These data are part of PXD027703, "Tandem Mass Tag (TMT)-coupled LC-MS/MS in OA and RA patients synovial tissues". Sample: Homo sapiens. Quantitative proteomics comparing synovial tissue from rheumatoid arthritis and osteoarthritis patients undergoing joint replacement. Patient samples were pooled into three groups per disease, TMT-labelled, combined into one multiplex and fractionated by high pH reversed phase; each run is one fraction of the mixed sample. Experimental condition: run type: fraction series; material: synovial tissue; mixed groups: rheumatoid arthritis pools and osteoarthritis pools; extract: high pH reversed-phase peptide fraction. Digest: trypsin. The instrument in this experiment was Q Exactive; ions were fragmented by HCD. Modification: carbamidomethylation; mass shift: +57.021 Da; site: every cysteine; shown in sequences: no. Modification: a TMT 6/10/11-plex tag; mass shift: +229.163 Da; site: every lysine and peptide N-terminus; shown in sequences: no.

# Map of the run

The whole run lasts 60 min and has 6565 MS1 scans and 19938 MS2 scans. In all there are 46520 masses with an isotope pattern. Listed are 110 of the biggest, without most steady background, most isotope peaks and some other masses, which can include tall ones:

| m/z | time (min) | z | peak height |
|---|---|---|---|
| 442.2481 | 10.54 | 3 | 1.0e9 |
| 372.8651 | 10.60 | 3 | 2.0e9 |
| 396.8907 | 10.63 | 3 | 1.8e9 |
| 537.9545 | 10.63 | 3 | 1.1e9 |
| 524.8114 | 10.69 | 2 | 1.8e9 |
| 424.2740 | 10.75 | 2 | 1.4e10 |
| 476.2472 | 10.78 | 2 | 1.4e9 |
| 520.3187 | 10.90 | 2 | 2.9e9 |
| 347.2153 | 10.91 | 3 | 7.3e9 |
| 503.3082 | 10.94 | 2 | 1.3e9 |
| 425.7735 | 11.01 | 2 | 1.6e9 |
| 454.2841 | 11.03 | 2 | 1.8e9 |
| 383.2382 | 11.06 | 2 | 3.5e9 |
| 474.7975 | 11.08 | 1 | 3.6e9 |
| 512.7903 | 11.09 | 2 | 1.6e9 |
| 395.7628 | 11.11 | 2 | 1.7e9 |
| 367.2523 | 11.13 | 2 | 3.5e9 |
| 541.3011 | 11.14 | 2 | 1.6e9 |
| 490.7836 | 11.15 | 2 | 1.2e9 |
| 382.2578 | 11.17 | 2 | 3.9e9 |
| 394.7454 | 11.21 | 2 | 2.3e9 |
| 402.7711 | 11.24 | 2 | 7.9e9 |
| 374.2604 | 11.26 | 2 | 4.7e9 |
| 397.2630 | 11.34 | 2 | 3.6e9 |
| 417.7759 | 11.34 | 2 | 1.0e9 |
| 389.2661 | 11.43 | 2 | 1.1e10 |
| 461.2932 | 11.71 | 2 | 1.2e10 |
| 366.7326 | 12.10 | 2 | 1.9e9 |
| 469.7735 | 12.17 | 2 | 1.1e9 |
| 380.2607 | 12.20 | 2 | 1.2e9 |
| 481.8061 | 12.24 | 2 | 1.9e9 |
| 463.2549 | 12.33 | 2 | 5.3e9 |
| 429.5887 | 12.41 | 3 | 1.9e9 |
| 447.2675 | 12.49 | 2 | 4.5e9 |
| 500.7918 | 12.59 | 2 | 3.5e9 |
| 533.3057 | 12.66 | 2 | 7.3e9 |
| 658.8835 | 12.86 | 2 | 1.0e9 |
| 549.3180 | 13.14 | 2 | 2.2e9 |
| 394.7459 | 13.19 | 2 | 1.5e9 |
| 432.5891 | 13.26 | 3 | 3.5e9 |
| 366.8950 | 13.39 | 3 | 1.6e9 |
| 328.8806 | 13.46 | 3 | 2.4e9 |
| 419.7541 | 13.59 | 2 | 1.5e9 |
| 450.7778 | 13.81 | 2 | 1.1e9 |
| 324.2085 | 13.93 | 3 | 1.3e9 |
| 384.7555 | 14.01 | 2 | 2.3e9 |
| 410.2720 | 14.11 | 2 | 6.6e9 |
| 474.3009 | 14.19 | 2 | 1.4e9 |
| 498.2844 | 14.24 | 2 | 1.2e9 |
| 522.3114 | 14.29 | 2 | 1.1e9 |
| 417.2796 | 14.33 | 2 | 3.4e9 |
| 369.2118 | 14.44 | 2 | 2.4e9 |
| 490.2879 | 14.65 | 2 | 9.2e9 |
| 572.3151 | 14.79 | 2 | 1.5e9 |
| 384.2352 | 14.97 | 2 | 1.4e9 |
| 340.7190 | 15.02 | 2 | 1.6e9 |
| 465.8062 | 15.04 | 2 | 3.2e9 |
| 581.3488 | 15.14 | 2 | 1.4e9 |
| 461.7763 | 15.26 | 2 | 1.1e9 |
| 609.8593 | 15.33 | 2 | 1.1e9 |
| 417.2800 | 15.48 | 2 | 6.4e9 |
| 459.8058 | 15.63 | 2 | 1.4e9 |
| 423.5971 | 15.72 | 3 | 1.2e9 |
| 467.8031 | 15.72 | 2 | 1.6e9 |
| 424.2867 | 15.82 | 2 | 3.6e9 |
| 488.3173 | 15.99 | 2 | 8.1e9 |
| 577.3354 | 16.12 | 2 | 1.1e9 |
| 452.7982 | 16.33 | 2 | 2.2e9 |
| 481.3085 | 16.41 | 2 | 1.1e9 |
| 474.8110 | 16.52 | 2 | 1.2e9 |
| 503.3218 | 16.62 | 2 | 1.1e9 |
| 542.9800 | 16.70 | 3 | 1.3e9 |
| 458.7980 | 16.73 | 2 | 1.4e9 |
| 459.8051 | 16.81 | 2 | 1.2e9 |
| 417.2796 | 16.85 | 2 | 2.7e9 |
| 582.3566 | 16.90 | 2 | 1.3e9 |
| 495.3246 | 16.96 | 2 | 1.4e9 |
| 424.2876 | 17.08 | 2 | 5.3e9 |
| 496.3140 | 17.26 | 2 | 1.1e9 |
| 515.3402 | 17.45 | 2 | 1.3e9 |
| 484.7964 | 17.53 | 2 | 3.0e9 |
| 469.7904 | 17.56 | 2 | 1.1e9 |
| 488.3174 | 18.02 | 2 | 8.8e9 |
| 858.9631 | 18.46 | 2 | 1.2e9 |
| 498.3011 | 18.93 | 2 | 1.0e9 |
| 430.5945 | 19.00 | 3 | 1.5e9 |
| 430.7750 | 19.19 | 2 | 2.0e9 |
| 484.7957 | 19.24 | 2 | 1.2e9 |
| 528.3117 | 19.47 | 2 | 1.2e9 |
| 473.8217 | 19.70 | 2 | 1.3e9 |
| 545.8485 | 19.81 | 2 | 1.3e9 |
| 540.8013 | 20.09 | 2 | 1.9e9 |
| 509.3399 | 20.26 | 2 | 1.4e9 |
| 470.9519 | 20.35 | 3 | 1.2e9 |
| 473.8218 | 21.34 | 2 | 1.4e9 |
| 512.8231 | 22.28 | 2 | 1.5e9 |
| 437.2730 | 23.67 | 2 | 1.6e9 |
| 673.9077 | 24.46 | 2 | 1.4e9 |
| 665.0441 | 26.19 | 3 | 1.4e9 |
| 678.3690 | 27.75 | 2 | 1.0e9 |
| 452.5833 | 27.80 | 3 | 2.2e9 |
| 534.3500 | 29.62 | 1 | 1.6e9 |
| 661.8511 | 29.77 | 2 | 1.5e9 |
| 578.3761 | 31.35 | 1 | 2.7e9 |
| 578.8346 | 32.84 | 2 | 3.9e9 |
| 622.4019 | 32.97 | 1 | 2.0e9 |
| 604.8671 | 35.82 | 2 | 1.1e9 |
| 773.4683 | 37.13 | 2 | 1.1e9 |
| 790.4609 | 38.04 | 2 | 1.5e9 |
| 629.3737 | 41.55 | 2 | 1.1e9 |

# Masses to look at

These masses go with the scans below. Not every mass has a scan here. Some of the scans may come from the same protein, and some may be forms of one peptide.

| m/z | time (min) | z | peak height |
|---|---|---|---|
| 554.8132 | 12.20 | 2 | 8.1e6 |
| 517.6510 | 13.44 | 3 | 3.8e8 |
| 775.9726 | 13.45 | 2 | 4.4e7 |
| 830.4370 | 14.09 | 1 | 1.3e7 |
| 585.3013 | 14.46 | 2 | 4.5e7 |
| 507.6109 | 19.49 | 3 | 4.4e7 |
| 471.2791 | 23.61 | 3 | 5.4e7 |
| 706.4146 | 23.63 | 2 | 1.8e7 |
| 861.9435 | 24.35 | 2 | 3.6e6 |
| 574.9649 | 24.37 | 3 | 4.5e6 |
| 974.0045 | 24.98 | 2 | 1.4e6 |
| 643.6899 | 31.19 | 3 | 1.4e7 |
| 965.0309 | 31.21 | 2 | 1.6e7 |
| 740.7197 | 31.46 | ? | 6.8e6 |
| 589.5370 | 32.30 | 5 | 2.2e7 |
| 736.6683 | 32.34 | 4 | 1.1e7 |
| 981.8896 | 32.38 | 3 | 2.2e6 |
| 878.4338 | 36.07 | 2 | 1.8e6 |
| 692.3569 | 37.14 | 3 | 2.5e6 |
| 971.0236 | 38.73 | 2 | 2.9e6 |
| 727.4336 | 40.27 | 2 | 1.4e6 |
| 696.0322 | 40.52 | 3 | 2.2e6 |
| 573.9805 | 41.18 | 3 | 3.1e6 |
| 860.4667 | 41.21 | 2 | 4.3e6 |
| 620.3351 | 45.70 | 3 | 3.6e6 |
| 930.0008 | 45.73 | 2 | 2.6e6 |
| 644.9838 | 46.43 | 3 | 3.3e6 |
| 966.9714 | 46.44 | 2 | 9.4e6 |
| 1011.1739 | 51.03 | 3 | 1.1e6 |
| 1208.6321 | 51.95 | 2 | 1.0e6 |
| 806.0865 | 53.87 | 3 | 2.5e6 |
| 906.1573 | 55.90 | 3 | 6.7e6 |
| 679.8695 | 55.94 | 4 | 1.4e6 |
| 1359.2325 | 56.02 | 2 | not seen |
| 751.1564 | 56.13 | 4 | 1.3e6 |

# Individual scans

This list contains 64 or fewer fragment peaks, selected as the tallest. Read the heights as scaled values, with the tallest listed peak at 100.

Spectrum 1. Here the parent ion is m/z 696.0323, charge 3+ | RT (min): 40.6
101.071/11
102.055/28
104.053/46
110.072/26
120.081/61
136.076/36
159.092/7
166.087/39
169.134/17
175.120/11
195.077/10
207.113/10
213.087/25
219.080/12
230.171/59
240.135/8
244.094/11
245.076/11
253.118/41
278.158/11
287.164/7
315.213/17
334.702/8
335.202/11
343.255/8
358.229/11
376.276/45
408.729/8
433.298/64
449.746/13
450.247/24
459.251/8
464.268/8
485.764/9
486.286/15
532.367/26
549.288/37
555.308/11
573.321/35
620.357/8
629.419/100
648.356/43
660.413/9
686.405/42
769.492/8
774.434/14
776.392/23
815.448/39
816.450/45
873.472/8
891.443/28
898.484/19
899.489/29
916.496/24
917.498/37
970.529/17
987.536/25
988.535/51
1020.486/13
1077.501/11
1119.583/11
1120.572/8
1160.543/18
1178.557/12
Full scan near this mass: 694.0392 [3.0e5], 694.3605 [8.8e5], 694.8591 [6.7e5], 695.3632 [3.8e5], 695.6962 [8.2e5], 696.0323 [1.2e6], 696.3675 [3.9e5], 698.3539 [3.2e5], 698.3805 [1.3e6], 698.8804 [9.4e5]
Top candidate: DGFVQDEGTMFPVGK picked at isotope +1
Match probability: 0.99
Lower-ranked matches: nothing close
Peak annotations: 101.07 [imm Q]; 102.06 [imm E]; 104.05 [imm M]; 120.08 [imm F]; 230.17 [cleaved tag]; 315.21 [y4++]; 376.28 [y1+]; 433.30 [y2+]; 532.37 [y3+]; 549.29 [b3+]; 629.42 [y4+]; 648.36 [b4+]; 891.44 [b6+]; 1020.49 [b7+]; 1077.50 [b8+]; 1160.54 [b9-H2O+]; 1178.56 [b9+]

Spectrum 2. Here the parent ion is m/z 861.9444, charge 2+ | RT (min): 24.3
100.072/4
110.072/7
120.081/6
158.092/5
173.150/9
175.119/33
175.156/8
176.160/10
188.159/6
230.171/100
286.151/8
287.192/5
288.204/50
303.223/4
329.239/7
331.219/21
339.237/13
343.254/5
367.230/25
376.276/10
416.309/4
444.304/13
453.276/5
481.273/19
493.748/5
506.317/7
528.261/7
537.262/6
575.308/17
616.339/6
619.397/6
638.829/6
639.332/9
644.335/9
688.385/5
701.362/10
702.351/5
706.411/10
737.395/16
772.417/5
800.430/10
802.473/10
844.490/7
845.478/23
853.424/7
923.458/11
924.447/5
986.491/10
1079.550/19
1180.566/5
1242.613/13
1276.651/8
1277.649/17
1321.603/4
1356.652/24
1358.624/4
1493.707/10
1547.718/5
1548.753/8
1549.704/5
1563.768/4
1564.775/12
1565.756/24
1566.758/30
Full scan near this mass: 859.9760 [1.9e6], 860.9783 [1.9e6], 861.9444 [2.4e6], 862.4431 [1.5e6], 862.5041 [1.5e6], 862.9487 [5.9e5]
Top candidate: HNYGVGESFTVQR
Match probability: 0.99
Lower-ranked matches: nothing close
Peak annotations: 110.07 [imm H]; 120.08 [imm F]; 158.09 [y1-NH3+]; 175.12 [y1+]; 230.17 [cleaved tag]; 286.15 [y2-NH3+]; 339.24 [a1+]; 367.23 [b1+]; 453.28 [a2+]; 481.27 [b2+]; 493.75 [b7++]; 528.26 [b8-H2O++]; 537.26 [b8++]; 616.34 [a3+]; 644.34 [b3+]; 701.36 [b4+]; 702.35 [b11-NH3++]; 737.40 [y6+]; 800.43 [b5+]; 853.42 [prec-NH3++]; 923.46 [y8+]; 986.49 [b7+]; 1079.55 [y10+]; 1242.61 [y11+]; 1356.65 [y12+]; 1548.75 [b12+]

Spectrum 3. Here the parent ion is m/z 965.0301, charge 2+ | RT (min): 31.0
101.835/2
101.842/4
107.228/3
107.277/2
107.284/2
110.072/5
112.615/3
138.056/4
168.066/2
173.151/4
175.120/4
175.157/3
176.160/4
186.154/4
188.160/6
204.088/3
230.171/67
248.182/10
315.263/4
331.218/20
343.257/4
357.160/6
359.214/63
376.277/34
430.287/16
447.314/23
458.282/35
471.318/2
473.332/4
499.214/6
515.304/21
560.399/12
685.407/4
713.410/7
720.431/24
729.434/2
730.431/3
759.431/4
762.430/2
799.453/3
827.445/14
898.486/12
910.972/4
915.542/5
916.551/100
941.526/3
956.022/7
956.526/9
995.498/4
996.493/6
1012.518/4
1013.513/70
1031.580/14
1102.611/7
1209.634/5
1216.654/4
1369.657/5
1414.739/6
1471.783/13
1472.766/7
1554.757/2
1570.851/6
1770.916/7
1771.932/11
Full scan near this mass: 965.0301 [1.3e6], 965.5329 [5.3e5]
Top candidate: EVGPTNADPVCLAK
Match probability: 0.99
Lower-ranked matches: nothing close
Peak annotations: 230.17 [cleaved tag]; 331.22 [a1+]; 357.16 [PVC internal]; 359.21 [b1+]; 376.28 [y1+]; 430.29 [a2+]; 447.31 [y2+]; 458.28 [b2+]; 499.21 [PTNAD internal]; 515.30 [b3+]; 560.40 [y3+]; 685.41 [a5+]; 713.41 [b5+]; 720.43 [y4+]; 799.45 [a6+]; 827.45 [b6+]; 898.49 [b7+]; 916.55 [y6+]; 956.02 [prec-H2O++]; 956.53 [prec-NH3++]; 995.50 [b8-H2O+]; 996.49 [b8-NH3+]; 1013.51 [b8+]; 1031.58 [y7+]; 1102.61 [y8+]; 1209.63 [b10+]; 1216.65 [y9+]; 1369.66 [b11+]; 1471.78 [y12+]; 1570.85 [y13+]

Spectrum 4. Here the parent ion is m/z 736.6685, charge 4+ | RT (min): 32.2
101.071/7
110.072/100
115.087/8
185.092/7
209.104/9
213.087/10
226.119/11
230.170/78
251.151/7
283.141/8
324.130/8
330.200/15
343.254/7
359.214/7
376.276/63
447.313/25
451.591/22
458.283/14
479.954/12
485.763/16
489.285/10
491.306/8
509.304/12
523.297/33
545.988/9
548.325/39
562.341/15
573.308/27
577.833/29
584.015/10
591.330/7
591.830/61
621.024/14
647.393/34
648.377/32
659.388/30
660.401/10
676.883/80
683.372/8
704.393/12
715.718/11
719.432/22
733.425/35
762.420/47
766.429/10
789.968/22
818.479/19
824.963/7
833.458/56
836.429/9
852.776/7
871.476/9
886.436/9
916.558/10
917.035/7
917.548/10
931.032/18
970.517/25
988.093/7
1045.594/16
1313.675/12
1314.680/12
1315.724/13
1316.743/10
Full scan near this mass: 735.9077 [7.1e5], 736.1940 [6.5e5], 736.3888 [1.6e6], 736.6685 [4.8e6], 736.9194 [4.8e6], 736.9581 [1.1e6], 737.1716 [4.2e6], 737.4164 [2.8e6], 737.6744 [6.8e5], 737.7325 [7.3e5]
Top candidate: KAEEEHLGILGPQLHADVGDK
Match probability: 0.99
Lower-ranked matches: nothing close
Peak annotations: 101.07 [imm Q]; 110.07 [imm H]; 209.10 [HA internal]; 226.12 [PQ internal]; 230.17 [cleaved tag]; 251.15 [HL internal]; 283.14 [GPQ internal]; 324.13 [HAD internal]; 376.28 [y1+]; 451.59 [b8+++]; 485.76 [y7++]; 489.29 [b9+++]; 491.31 [y2+]; 523.30 [b5++]; 545.99 [b11+++]; 548.33 [y3+]; 591.83 [b6++]; 621.02 [b13+++]; 647.39 [y4+]; 648.38 [b7++]; 676.88 [b8++]; 683.37 [y11++]; 733.43 [b9++]; 762.42 [y5+]; 766.43 [b17+++]; 789.97 [b10++]; 818.48 [b11++]; 824.96 [y14++]; 833.46 [y6+]; 916.56 [b4+]; 931.03 [b13++]; 970.52 [y7+]; 1045.59 [b5+]

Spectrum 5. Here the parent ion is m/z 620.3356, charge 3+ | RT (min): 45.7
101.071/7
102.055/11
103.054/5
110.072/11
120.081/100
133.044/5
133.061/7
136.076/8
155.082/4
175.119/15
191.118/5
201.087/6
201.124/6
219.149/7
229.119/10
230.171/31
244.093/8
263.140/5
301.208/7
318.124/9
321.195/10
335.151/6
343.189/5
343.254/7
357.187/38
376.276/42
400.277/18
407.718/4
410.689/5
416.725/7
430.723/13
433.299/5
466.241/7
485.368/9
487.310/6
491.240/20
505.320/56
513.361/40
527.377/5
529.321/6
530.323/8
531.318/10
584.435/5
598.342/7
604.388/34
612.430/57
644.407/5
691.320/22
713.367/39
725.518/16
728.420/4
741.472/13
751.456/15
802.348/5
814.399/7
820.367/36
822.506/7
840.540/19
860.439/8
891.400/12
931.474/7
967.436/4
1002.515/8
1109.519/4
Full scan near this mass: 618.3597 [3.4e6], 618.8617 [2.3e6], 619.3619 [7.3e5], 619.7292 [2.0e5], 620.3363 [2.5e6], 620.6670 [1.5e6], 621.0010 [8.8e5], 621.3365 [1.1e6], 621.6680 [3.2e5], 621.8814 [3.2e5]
Top candidate: LGLVLDQAEAEGVCR
Match probability: 0.99
Lower-ranked matches: nothing close
Peak annotations: 101.07 [imm Q]; 102.06 [imm E]; 133.04 [imm C(cam)]; 175.12 [y1+]; 230.17 [cleaved tag]; 318.12 [y2-NH3+]; 335.15 [y2+]; 343.25 [b1+]; 400.28 [b2+]; 410.69 [y7++]; 485.37 [a3+]; 491.24 [y4+]; 513.36 [b3+]; 584.44 [a4+]; 612.43 [b4+]; 691.32 [y6+]; 725.52 [b5+]; 802.35 [y7-H2O+]; 820.37 [y7+]; 840.54 [b6+]; 891.40 [y8+]

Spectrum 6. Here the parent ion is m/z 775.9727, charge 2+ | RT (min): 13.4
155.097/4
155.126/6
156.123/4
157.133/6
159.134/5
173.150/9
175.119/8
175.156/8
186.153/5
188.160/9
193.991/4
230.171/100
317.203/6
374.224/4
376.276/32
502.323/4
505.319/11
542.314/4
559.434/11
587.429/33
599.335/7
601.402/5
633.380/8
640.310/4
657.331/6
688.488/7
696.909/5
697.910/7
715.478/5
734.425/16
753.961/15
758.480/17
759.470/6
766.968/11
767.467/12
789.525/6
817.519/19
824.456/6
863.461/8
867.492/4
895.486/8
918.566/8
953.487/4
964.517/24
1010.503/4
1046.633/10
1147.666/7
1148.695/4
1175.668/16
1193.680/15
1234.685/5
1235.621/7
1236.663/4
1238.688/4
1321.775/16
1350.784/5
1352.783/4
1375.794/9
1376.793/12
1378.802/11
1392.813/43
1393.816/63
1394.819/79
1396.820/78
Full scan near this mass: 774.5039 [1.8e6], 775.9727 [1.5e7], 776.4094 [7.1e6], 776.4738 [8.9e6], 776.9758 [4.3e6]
Top candidate: KTETQEK
Match probability: 0.99
Lower-ranked matches: nothing close
Peak annotations: 230.17 [cleaved tag]; 376.28 [y1+]; 505.32 [y2+]; 559.43 [a1+]; 587.43 [b1+]; 633.38 [y3+]; 734.43 [y4+]; 766.97 [prec-H2O++]; 767.47 [prec-H2O++ 13C]; 789.53 [a3+]; 817.52 [b3+]; 863.46 [y5+]; 918.57 [b4+]; 964.52 [y6+]; 1046.63 [b5+]; 1175.67 [b6+]

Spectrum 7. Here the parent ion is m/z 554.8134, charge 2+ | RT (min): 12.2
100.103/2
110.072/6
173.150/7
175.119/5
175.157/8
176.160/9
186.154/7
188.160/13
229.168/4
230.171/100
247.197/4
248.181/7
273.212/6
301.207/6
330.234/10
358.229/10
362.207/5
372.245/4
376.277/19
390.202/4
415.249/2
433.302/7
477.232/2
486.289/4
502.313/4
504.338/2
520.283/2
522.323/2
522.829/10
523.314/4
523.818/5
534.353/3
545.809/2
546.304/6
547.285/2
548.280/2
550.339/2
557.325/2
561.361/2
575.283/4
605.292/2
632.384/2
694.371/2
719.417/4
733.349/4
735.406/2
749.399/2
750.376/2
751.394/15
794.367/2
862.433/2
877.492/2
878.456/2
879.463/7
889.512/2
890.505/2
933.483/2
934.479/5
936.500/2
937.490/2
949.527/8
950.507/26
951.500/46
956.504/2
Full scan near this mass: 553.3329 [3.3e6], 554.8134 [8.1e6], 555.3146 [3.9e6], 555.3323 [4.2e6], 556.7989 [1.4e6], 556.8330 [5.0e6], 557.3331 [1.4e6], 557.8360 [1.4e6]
Top candidate: AGGCASK
Match probability: 0.95
Lower-ranked matches: nothing close
Peak annotations: 230.17 [cleaved tag]; 273.21 [a1+]; 301.21 [b1+]; 330.23 [a2+]; 358.23 [b2+]; 376.28 [y1+]; 415.25 [b3+]; 534.35 [y3+]; 545.81 [prec-H2O++]; 546.30 [prec-NH3++]; 547.29 [a4+]; 575.28 [b4+]; 694.37 [y4+]; 733.35 [b6+]; 751.39 [y5+]

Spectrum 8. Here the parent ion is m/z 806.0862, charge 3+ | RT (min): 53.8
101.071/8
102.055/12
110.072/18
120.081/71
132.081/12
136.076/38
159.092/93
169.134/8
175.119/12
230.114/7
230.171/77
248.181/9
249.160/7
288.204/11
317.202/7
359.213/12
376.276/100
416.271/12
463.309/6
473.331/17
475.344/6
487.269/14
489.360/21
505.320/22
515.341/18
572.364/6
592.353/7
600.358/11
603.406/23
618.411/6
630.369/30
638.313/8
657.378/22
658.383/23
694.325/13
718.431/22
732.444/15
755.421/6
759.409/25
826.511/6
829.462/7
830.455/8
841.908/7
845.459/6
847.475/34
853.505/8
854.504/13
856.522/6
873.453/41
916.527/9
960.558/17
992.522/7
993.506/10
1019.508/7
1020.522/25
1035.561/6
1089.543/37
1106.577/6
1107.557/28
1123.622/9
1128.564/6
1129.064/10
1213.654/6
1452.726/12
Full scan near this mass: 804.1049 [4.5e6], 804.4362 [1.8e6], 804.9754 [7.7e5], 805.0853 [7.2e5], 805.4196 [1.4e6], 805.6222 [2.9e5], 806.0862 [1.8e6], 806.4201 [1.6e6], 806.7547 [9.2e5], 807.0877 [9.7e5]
Top candidate: SVVDENFSWYLEDNIK
Match probability: 0.99
Lower-ranked matches: nothing close
Peak annotations: 102.06 [imm E]; 120.08 [imm F]; 136.08 [imm Y]; 159.09 [imm W]; 230.17 [cleaved tag]; 317.20 [b1+]; 376.28 [y1+]; 416.27 [b2+]; 489.36 [y2+]; 515.34 [b3+]; 603.41 [y3+]; 630.37 [b4+]; 718.43 [y4+]; 759.41 [b5+]; 829.46 [y5-H2O+]; 830.46 [y5-NH3+]; 845.46 [a6+]; 847.48 [y5+]; 873.45 [b6+]; 960.56 [y6+]; 992.52 [a7+]; 1020.52 [b7+]; 1089.54 [b8-H2O+]; 1107.56 [b8+]; 1123.62 [y7+]

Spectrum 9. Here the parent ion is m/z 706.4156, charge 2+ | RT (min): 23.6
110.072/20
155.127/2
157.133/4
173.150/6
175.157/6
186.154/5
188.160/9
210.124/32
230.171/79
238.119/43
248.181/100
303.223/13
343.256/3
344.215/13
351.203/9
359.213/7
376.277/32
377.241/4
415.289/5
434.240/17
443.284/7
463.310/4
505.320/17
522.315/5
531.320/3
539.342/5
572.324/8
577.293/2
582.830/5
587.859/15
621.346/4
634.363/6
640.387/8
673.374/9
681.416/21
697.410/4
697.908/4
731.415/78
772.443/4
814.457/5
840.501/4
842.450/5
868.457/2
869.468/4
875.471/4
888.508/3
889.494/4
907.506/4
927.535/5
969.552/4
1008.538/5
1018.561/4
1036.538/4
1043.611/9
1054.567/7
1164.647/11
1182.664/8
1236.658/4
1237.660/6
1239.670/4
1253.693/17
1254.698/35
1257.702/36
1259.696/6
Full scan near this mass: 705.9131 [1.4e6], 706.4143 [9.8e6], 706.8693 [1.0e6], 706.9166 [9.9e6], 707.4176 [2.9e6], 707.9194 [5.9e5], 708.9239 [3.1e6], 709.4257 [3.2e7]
Top candidate: NVETVTYK
Match probability: 0.90
Lower-ranked matches: nothing close
Peak annotations: 230.17 [cleaved tag]; 344.22 [b1+]; 376.28 [y1+]; 415.29 [a2+]; 443.28 [b2+]; 522.32 [y2-NH3+]; 539.34 [y2+]; 572.32 [b3+]; 640.39 [y3+]; 673.37 [b4+]; 697.41 [prec-H2O++]; 697.91 [prec-NH3++]; 772.44 [b5+]; 840.50 [y5+]; 969.55 [y6+]

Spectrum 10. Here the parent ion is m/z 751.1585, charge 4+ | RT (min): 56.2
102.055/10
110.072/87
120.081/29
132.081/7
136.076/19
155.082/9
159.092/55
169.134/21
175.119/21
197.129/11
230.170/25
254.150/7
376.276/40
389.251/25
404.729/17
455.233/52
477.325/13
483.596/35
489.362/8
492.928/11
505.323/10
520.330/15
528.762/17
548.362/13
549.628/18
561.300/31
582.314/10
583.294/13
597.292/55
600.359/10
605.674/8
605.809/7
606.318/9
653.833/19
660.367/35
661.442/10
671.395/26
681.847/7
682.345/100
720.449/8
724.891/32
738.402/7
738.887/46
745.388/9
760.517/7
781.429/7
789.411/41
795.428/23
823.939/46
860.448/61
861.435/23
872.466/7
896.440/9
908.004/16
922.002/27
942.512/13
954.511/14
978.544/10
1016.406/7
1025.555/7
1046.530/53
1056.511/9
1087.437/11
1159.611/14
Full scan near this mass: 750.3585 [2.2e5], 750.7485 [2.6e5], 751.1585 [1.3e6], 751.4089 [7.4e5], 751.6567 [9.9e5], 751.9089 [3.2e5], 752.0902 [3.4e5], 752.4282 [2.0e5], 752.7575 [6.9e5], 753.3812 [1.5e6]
Top candidate: ERGPEEEHLGILGPVIWAEVGDTIR
Match probability: 0.99
Lower-ranked matches: nothing close
Peak annotations: 102.06 [imm E]; 110.07 [imm H]; 155.08 [GP internal]; 159.09 [imm W]; 169.13 [PV-CO internal]; 175.12 [y1+]; 197.13 [PV internal]; 230.17 [cleaved tag]; 254.15 [GPV internal]; 389.25 [y3+]; 455.23 [b10+++]; 492.93 [b11+++]; 528.76 [b7++]; 549.63 [b13+++]; 561.30 [y5+]; 597.29 [b8++]; 653.83 [b9++]; 660.37 [y6+]; 682.35 [b10++]; 738.40 [b18+++]; 738.89 [b11++]; 789.41 [y7+]; 795.43 [b12++]; 823.94 [b13++]; 860.45 [y8+]; 872.47 [b14++]; 922.00 [b15++]; 978.54 [b16++]; 1046.53 [y9+]; 1056.51 [b7+]; 1159.61 [y10+]

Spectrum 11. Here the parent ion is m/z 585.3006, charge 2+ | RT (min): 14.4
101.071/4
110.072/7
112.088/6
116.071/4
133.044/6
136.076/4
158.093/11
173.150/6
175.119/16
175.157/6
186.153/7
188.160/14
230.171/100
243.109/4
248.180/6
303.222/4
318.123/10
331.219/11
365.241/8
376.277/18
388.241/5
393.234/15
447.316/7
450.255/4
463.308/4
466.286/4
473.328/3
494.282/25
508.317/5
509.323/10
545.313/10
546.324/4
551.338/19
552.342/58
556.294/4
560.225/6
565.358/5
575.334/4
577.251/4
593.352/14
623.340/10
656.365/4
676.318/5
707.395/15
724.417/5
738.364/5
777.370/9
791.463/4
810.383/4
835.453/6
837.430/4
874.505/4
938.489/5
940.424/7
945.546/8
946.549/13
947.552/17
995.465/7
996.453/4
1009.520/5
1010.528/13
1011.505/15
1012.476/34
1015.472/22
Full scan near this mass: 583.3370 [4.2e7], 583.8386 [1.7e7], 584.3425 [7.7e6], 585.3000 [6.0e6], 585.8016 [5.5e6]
Top candidate: YTVNQCR
Match probability: 0.99
Lower-ranked matches: nothing close
Peak annotations: 101.07 [imm Q]; 112.09 [imm R-NH3]; 133.04 [imm C(cam)]; 136.08 [imm Y]; 158.09 [y1-NH3+]; 175.12 [y1+]; 230.17 [cleaved tag]; 318.12 [y2-NH3+]; 365.24 [a1+]; 393.23 [b1+]; 466.29 [a2+]; 494.28 [b2+]; 560.23 [y4-NH3+]; 565.36 [a3+]; 575.33 [b3-H2O+]; 577.25 [y4+]; 593.35 [b3+]; 676.32 [y5+]; 707.40 [b4+]; 777.37 [y6+]; 835.45 [b5+]

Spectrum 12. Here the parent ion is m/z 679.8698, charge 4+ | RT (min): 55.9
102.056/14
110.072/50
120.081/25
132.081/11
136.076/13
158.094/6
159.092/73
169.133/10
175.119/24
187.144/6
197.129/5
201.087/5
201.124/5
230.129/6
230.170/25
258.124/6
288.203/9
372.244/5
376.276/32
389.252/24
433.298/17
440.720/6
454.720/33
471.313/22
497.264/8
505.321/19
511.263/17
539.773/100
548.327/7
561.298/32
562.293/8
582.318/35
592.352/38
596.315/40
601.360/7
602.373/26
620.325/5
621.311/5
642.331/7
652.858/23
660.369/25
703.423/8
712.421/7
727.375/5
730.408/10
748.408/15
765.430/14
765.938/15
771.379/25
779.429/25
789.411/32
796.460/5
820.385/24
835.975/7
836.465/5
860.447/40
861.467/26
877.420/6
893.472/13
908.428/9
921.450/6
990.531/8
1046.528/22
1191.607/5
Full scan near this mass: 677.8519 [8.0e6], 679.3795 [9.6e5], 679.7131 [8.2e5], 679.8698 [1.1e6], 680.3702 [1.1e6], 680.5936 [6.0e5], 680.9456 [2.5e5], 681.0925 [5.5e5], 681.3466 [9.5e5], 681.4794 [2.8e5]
Against scan 10, this peptide measures about 285.15 Da lighter. Shared peaks include scan 10's y1+, y3+, y5+, y6+, y7+, y8+ and y9+. Shifted by that mass, divided by the ion's charge: that scan's b8++ to 454.72 (b6++ here), b9++ to 511.26 (b7++ here), b10++ to 539.77 (b8++ here), b11++ to 596.32 (b9++ here), b12++ to 652.86 (b10++ here).
Top candidate: GPEEEHLGILGPVIWAEVGDTIR
Match probability: 0.99
Lower-ranked matches: nothing close
Peak annotations: 102.06 [imm E]; 110.07 [imm H]; 158.09 [y1-NH3+]; 159.09 [imm W]; 169.13 [PV-CO internal]; 175.12 [y1+]; 197.13 [PV internal]; 201.09 [AE internal]; 230.13 [WA-CO internal]; 230.17 [cleaved tag]; 258.12 [WA internal]; 288.20 [y2+]; 389.25 [y3+]; 454.72 [b6++]; 511.26 [b7++]; 539.77 [b8++]; 561.30 [y5+]; 596.32 [b9++]; 642.33 [b4+]; 652.86 [b10++]; 660.37 [y6+]; 771.38 [b5+]; 779.43 [b13++]; 789.41 [y7+]; 835.98 [b14++]; 860.45 [y8+]; 908.43 [b6+]; 1046.53 [y9+]

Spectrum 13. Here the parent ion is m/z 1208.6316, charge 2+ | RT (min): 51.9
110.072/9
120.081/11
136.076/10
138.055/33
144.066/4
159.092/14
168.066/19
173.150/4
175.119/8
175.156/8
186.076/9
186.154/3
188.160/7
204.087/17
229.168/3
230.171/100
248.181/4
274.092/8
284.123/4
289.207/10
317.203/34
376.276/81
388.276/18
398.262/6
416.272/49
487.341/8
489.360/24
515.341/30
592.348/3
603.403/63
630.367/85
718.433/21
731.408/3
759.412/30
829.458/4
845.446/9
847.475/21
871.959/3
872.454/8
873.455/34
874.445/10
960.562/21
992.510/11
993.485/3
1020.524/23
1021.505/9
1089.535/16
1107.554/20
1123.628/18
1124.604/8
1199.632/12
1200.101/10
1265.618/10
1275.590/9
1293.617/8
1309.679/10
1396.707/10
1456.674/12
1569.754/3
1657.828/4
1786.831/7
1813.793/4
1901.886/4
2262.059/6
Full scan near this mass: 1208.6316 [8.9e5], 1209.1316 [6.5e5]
Same neutral mass as scan 8, in a different charge state, but 2 min earlier. Recurring here: scan 8's b8+, y1+, y2+, y3+, y4+, y5+, y6+ and y7+.
Top candidate: SVVDENFSWYLEDNIK
Match probability: 0.99
Lower-ranked matches: nothing close
Peak annotations: 120.08 [imm F]; 136.08 [imm Y]; 159.09 [imm W]; 230.17 [cleaved tag]; 289.21 [a1+]; 317.20 [b1+]; 376.28 [y1+]; 388.28 [a2+]; 398.26 [b2-H2O+]; 416.27 [b2+]; 487.34 [a3+]; 489.36 [y2+]; 515.34 [b3+]; 603.40 [y3+]; 630.37 [b4+]; 718.43 [y4+]; 759.41 [b5+]; 829.46 [y5-H2O+]; 847.48 [y5+]; 873.46 [b6+]; 960.56 [y6+]; 1020.52 [b7+]; 1089.54 [b8-H2O+]; 1107.55 [b8+]; 1123.63 [y7+]; 1199.63 [prec-H2O++]; 1200.10 [prec-NH3++]; 1293.62 [b9+]; 1309.68 [y8+]; 1456.67 [b10+]; 1569.75 [b11+]; 1657.83 [y11+]; 1901.89 [y13+]

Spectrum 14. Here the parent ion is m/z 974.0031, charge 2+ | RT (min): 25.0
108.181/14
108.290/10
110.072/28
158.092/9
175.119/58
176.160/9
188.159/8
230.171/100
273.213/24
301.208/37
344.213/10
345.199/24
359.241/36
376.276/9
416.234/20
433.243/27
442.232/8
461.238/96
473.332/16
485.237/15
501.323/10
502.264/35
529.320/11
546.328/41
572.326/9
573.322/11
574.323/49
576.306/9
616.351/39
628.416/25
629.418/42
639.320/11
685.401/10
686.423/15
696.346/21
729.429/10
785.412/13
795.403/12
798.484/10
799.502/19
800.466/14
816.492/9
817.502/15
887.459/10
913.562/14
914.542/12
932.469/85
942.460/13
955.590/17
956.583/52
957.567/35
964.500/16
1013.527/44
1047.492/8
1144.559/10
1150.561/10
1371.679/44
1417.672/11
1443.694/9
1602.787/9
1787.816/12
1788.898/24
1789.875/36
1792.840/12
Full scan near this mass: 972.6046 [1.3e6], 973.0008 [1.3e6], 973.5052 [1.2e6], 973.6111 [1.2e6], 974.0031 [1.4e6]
Top candidate: DALSSVQ(deam)ESQVAQQAR
Match probability: 0.35
Lower-ranked matches: DALSSVQESQ(deam)VAQQAR, 0.05; anything else, 0.60
Peak annotations for the leading candidate: 158.09 [y1-NH3+]; 175.12 [y1+]; 230.17 [cleaved tag]; 345.20 [b1+]; 416.23 [b2+]; 501.32 [a3+]; 502.26 [y4+]; 529.32 [b3+]; 616.35 [b4+]; 887.46 [y8+]; 1602.79 [y15+]

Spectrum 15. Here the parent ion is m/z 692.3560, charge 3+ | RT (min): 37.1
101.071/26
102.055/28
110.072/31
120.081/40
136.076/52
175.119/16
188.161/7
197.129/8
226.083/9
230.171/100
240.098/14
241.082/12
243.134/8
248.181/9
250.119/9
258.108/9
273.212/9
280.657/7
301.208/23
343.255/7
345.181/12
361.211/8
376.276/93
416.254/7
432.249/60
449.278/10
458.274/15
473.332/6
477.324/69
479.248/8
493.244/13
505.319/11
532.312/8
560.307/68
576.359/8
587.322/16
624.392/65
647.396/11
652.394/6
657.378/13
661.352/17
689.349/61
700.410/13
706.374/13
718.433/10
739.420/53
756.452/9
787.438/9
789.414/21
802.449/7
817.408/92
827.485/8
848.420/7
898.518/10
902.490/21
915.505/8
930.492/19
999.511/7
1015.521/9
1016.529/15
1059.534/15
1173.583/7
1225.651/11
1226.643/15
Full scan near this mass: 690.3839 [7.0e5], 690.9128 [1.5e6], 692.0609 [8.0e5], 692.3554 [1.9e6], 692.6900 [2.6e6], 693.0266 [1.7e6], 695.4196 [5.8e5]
Top candidate: AMQEQLENYDFTK
Match probability: 0.99
Lower-ranked matches: nothing close
Peak annotations: 101.07 [imm Q]; 102.06 [imm E]; 120.08 [imm F]; 136.08 [imm Y]; 230.17 [cleaved tag]; 240.10 [QE-H2O internal]; 243.13 [LE internal]; 258.11 [QE internal]; 273.21 [a1+]; 301.21 [b1+]; 361.21 [y4-H2O++]; 376.28 [y1+]; 432.25 [b2+]; 477.32 [y2+]; 532.31 [a3+]; 560.31 [b3+]; 624.39 [y3+]; 661.35 [a4+]; 689.35 [b4+]; 739.42 [y4+]; 789.41 [a5+]; 817.41 [b5+]; 902.49 [y5+]; 930.49 [b6+]; 1016.53 [y6+]; 1059.53 [b7+]; 1173.58 [b8+]

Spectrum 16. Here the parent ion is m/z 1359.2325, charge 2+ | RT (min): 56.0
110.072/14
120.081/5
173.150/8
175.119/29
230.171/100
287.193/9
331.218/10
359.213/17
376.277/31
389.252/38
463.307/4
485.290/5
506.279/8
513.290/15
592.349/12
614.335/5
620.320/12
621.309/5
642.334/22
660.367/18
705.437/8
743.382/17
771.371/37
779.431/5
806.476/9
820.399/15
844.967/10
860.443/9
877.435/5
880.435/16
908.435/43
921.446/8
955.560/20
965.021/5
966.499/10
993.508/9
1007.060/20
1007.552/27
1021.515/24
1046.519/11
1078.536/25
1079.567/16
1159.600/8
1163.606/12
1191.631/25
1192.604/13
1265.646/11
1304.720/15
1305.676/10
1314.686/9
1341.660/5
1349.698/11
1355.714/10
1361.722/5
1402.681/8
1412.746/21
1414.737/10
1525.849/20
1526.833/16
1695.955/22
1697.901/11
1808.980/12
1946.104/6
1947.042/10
Top candidate: GPEEEHLGILGPVIWAEVGDTIR picked at isotope +1
Match probability: 0.99
Lower-ranked matches: nothing close
Peak annotations: 110.07 [imm H]; 175.12 [y1+]; 230.17 [cleaved tag]; 287.19 [b1+]; 389.25 [y3+]; 485.29 [a3+]; 513.29 [b3+]; 614.34 [a4+]; 642.33 [b4+]; 660.37 [y6+]; 743.38 [a5+]; 771.37 [b5+]; 779.43 [b13++]; 860.44 [y8+]; 880.44 [a6+]; 908.44 [b6+]; 965.02 [y18-NH3++]; 1021.52 [b7+]; 1046.52 [y9+]; 1078.54 [b8+]; 1159.60 [y10+]; 1191.63 [b9+]; 1304.72 [b10+]; 1349.70 [prec-H2O++]; 1355.71 [y12+]; 1361.72 [b11+]; 1412.75 [y13+]; 1525.85 [y14+]; 1695.96 [y16+]; 1946.10 [y18+]

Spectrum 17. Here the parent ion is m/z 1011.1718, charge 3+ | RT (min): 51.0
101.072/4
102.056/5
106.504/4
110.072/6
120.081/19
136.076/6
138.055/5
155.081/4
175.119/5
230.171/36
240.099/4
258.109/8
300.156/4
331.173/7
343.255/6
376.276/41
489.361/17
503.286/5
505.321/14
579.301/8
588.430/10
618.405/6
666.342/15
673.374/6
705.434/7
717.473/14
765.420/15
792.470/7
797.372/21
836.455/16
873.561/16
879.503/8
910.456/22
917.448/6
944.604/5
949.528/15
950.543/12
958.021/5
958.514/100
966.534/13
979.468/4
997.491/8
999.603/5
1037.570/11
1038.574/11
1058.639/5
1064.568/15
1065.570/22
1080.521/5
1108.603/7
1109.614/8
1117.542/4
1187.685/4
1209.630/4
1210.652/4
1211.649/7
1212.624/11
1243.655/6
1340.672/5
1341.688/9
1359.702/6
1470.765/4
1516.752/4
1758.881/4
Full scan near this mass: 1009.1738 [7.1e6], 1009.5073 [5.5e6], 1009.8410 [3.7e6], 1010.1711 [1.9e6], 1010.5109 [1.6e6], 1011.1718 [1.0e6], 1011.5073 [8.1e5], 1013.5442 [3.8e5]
Top candidate: SFDSMISTNCTEELENAGVEVLK
Match probability: 0.99
Lower-ranked matches: nothing close
Peak annotations: 102.06 [imm E]; 120.08 [imm F]; 230.17 [cleaved tag]; 376.28 [y1+]; 489.36 [y2+]; 579.30 [b3+]; 588.43 [y3+]; 717.47 [y4+]; 797.37 [b5+]; 873.56 [y6+]; 910.46 [b6+]; 944.60 [y7+]; 997.49 [b7+]; 1058.64 [y8+]; 1080.52 [b8-H2O+]; 1187.69 [y9+]

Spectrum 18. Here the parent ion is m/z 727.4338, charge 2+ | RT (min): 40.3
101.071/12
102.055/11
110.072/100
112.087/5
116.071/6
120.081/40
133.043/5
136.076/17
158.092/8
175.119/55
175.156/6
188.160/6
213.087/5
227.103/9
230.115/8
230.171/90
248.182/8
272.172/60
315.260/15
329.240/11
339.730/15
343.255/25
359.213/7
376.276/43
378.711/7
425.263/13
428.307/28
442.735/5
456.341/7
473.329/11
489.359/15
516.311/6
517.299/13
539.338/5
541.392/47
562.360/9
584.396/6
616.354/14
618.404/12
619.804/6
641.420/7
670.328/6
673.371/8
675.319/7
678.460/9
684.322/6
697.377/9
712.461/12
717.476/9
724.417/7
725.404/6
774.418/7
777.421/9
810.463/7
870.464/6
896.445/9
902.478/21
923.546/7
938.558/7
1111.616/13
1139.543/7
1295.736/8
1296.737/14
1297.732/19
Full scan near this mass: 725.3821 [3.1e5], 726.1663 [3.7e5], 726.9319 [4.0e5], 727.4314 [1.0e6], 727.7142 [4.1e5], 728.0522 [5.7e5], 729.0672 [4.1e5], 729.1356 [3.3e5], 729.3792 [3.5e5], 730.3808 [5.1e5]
Top candidate: ILQGAPEILDR
Match probability: 0.99
Lower-ranked matches: nothing close
Peak annotations: 101.07 [imm Q]; 102.06 [imm E]; 112.09 [imm R-NH3]; 158.09 [y1-NH3+]; 175.12 [y1+]; 230.17 [cleaved tag]; 315.26 [a1+]; 343.26 [b1+]; 456.34 [b2+]; 516.31 [y4+]; 584.40 [b3+]; 641.42 [b4+]; 712.46 [b5+]; 870.46 [y8+]; 938.56 [b7+]; 1111.62 [y10+]

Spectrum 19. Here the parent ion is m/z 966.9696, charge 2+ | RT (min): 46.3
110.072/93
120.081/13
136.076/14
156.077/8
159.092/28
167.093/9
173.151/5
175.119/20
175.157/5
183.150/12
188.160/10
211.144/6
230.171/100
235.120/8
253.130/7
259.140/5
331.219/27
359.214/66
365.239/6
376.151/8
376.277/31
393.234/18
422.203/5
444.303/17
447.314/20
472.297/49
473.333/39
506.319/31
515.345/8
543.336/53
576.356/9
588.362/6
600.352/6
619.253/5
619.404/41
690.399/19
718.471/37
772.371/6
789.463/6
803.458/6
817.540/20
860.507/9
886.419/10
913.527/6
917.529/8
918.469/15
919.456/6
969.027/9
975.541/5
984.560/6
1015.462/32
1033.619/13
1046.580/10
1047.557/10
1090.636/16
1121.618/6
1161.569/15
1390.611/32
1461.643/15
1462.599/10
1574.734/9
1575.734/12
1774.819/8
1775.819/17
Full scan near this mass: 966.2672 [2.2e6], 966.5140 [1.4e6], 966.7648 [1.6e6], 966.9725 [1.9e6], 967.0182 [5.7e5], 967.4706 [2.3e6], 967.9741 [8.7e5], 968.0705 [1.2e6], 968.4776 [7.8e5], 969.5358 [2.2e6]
Top candidate: ELAPYDENWFYTR
Match probability: 0.99
Lower-ranked matches: nothing close
Peak annotations: 120.08 [imm F]; 136.08 [imm Y]; 159.09 [imm W]; 175.12 [y1+]; 230.17 [cleaved tag]; 259.14 [y2-NH3+]; 331.22 [a1+]; 359.21 [b1+]; 376.15 [PYD internal]; 422.20 [y3-NH3+]; 444.30 [a2+]; 472.30 [b2+]; 515.35 [a3+]; 543.34 [b3+]; 772.37 [y5+]; 803.46 [b5+]; 886.42 [y6+]; 918.47 [b6+]; 1015.46 [y7+]; 1161.57 [b8+]; 1390.61 [y10+]; 1461.64 [y11+]; 1574.73 [y12+]; 1575.73 [y12+ 13C]
Looks chimeric with: YLIVVTDGHPLEGYKEPCGGLEDAVNEAK [z=4] - 376.28 [y1+]; 447.31 [y2+]; 506.32 [b2+]; 576.36 [y3+]; 619.40 [b3+]; 690.40 [y4+]; 718.47 [b4+]; 789.46 [y5+]; 817.54 [b5+]; 860.51 [y6+]; 1033.62 [b7+]; 1090.64 [b8+]

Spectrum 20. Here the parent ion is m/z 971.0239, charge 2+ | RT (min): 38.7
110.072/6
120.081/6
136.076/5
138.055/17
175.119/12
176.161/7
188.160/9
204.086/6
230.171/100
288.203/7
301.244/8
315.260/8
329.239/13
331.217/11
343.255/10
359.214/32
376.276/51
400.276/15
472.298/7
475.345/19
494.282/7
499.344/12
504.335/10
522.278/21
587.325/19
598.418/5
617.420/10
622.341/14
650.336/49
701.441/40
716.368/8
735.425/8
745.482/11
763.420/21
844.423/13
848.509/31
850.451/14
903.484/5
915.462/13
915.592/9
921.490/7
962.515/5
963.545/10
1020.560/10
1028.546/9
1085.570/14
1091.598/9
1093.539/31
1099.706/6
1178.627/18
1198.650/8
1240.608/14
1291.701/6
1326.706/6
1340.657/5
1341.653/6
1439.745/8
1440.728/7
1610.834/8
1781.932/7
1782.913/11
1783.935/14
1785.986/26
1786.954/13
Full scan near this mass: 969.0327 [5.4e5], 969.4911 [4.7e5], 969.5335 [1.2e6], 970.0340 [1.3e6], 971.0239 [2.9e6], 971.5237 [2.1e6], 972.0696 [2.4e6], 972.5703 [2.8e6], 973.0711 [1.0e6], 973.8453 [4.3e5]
Top candidate: EYQISAGDFPEVK
Match probability: 0.99
Lower-ranked matches: nothing close
Peak annotations: 120.08 [imm F]; 136.08 [imm Y]; 230.17 [cleaved tag]; 331.22 [a1+]; 359.21 [b1+]; 376.28 [y1+]; 475.35 [y2+]; 494.28 [a2+]; 522.28 [b2+]; 622.34 [a3+]; 650.34 [b3+]; 701.44 [y4+]; 735.43 [a4+]; 763.42 [b4+]; 848.51 [y5+]; 850.45 [b5+]; 903.48 [b6-H2O+]; 921.49 [b6+]; 962.52 [prec-NH3++]; 963.55 [y6+]; 1020.56 [y7+]; 1091.60 [y8+]; 1093.54 [b8+]; 1178.63 [y9+]; 1240.61 [b9+]; 1291.70 [y10+]

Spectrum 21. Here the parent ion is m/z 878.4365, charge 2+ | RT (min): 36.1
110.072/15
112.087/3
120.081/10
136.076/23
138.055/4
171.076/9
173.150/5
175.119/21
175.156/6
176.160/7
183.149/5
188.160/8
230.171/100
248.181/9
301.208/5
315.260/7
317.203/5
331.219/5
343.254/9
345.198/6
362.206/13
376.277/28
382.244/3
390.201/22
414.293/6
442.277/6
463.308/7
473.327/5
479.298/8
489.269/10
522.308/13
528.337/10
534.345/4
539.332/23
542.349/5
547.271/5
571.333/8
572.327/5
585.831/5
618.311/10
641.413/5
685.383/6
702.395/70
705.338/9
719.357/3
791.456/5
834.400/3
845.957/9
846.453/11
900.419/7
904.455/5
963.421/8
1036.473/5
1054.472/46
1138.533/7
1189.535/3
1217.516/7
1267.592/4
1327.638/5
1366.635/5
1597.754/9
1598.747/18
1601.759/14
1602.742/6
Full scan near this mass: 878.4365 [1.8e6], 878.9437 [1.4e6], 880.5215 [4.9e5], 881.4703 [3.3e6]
Top candidate: CVESFSDYPPLGR
Match probability: 0.99
Lower-ranked matches: nothing close
Peak annotations: 112.09 [imm R-NH3]; 120.08 [imm F]; 136.08 [imm Y]; 175.12 [y1+]; 230.17 [cleaved tag]; 362.21 [a1+]; 390.20 [b1+]; 442.28 [y4+]; 489.27 [b2+]; 522.31 [y5-NH3+]; 539.33 [y5+]; 618.31 [b3+]; 702.40 [y6+]; 705.34 [b4+]; 834.40 [b5-H2O+]; 904.46 [y8+]; 1036.47 [b7-H2O+]; 1054.47 [b7+]; 1267.59 [y11+]

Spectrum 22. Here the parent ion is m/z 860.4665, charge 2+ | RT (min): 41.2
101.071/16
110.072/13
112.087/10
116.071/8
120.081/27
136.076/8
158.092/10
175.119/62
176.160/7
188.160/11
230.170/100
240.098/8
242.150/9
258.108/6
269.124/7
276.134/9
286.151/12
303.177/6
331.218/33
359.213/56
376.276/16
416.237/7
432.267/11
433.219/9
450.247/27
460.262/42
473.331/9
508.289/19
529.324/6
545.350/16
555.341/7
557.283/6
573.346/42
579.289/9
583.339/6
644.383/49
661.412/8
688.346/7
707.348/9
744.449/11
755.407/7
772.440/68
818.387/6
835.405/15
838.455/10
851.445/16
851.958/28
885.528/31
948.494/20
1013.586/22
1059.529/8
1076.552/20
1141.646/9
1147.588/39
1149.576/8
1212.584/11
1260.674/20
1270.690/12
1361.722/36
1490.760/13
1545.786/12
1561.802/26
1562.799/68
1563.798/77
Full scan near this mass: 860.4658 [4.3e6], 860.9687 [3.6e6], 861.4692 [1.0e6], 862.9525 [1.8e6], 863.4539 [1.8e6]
Top candidate: ETLAQLQQEFQR
Match probability: 0.99
Lower-ranked matches: nothing close
Peak annotations: 101.07 [imm Q]; 112.09 [imm R-NH3]; 120.08 [imm F]; 158.09 [y1-NH3+]; 175.12 [y1+]; 230.17 [cleaved tag]; 240.10 [QE-H2O internal]; 242.15 [QL internal]; 258.11 [QE internal]; 276.13 [FQ internal]; 286.15 [y2-NH3+]; 303.18 [y2+]; 331.22 [a1+]; 359.21 [b1+]; 432.27 [a2+]; 433.22 [y3-NH3+]; 450.25 [y3+]; 460.26 [b2+]; 545.35 [a3+]; 573.35 [b3+]; 579.29 [y4+]; 644.38 [b4+]; 707.35 [y5+]; 744.45 [a5+]; 772.44 [b5+]; 818.39 [y6-NH3+]; 835.41 [y6+]; 851.96 [prec-NH3++]; 885.53 [b6+]; 948.49 [y7+]; 1013.59 [b7+]; 1059.53 [y8-NH3+]; 1076.55 [y8+]; 1141.65 [b8+]; 1147.59 [y9+]; 1260.67 [y10+]; 1270.69 [b9+]; 1361.72 [y11+]

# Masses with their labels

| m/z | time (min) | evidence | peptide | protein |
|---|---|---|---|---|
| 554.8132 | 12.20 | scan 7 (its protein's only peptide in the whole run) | AGGCASK | INTU (rests on one peptide) |
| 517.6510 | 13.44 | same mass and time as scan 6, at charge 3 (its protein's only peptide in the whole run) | KTETQEK | TMSB4Y (or a close relative) (rests on one peptide) |
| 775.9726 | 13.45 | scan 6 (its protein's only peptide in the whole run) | KTETQEK | TMSB4Y (or a close relative) (rests on one peptide) |
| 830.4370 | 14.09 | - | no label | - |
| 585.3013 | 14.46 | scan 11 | YTVNQCR | CP |
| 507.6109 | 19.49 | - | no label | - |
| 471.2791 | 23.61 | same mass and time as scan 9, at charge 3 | NVETVTYK | ARF6 (or a close relative) |
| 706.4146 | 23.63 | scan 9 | NVETVTYK | ARF6 (or a close relative) |
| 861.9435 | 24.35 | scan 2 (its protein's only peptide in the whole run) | HNYGVGESFTVQR | HLA-DRB5 (or a close relative) (rests on one peptide) |
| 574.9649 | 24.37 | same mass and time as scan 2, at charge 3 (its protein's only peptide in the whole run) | HNYGVGESFTVQR | HLA-DRB5 (or a close relative) (rests on one peptide) |
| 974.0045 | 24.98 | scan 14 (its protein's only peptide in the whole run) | DALSSVQ(deam)ESQVAQQAR (only a guess) | APOC3, if the peptide is right (rests on one peptide) |
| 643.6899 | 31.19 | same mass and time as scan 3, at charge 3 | EVGPTNADPVCLAK | CP |
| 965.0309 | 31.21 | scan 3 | EVGPTNADPVCLAK | CP |
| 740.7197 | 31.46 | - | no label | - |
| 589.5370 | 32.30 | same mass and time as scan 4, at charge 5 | KAEEEHLGILGPQLHADVGDK | CP |
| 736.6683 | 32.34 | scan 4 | KAEEEHLGILGPQLHADVGDK | CP |
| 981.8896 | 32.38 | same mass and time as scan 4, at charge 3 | KAEEEHLGILGPQLHADVGDK | CP |
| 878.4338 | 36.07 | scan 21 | CVESFSDYPPLGR | EEF1A1 (or a close relative) |
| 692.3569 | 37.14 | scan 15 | AMQEQLENYDFTK | EHD4 |
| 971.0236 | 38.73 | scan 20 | EYQISAGDFPEVK | EHD4 |
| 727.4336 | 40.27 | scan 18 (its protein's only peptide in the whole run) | ILQGAPEILDR | PRUNE1 (rests on one peptide) |
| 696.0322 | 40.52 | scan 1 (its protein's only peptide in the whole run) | DGFVQDEGTMFPVGK picked at isotope +1 | C7 (rests on one peptide) |
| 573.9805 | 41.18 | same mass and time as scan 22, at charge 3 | ETLAQLQQEFQR | PFDN6 |
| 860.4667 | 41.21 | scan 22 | ETLAQLQQEFQR | PFDN6 |
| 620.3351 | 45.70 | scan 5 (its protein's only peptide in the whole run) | LGLVLDQAEAEGVCR | CAPS (rests on one peptide) |
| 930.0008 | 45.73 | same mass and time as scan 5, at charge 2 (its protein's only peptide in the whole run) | LGLVLDQAEAEGVCR | CAPS (rests on one peptide) |
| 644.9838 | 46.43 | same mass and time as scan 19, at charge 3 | ELAPYDENWFYTR | RPS19 |
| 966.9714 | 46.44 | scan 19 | ELAPYDENWFYTR | RPS19 |
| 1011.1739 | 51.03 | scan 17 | SFDSMISTNCTEELENAGVEVLK | GSR |
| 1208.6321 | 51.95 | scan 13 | SVVDENFSWYLEDNIK | CP |
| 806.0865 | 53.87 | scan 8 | SVVDENFSWYLEDNIK | CP |
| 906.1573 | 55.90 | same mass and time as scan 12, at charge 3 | GPEEEHLGILGPVIWAEVGDTIR | CP |
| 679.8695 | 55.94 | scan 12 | GPEEEHLGILGPVIWAEVGDTIR | CP |
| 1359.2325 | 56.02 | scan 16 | GPEEEHLGILGPVIWAEVGDTIR picked at isotope +1 | CP |
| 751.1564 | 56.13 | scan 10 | ERGPEEEHLGILGPVIWAEVGDTIR | CP |

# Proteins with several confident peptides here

- Scans 3, 4, 8, 10, 11, 12, 13 and 16: 6 peptides of Ceruloplasmin (CP, P00450). These scans cover residues 222-237, 438-462, 524-537, 713-719 and 799-819 of its 1065 residues.
- Scans 15 and 20: 2 peptides of EH domain-containing protein 4 (EHD4, Q9H223). These scans cover residues 348-373 of its 541 residues.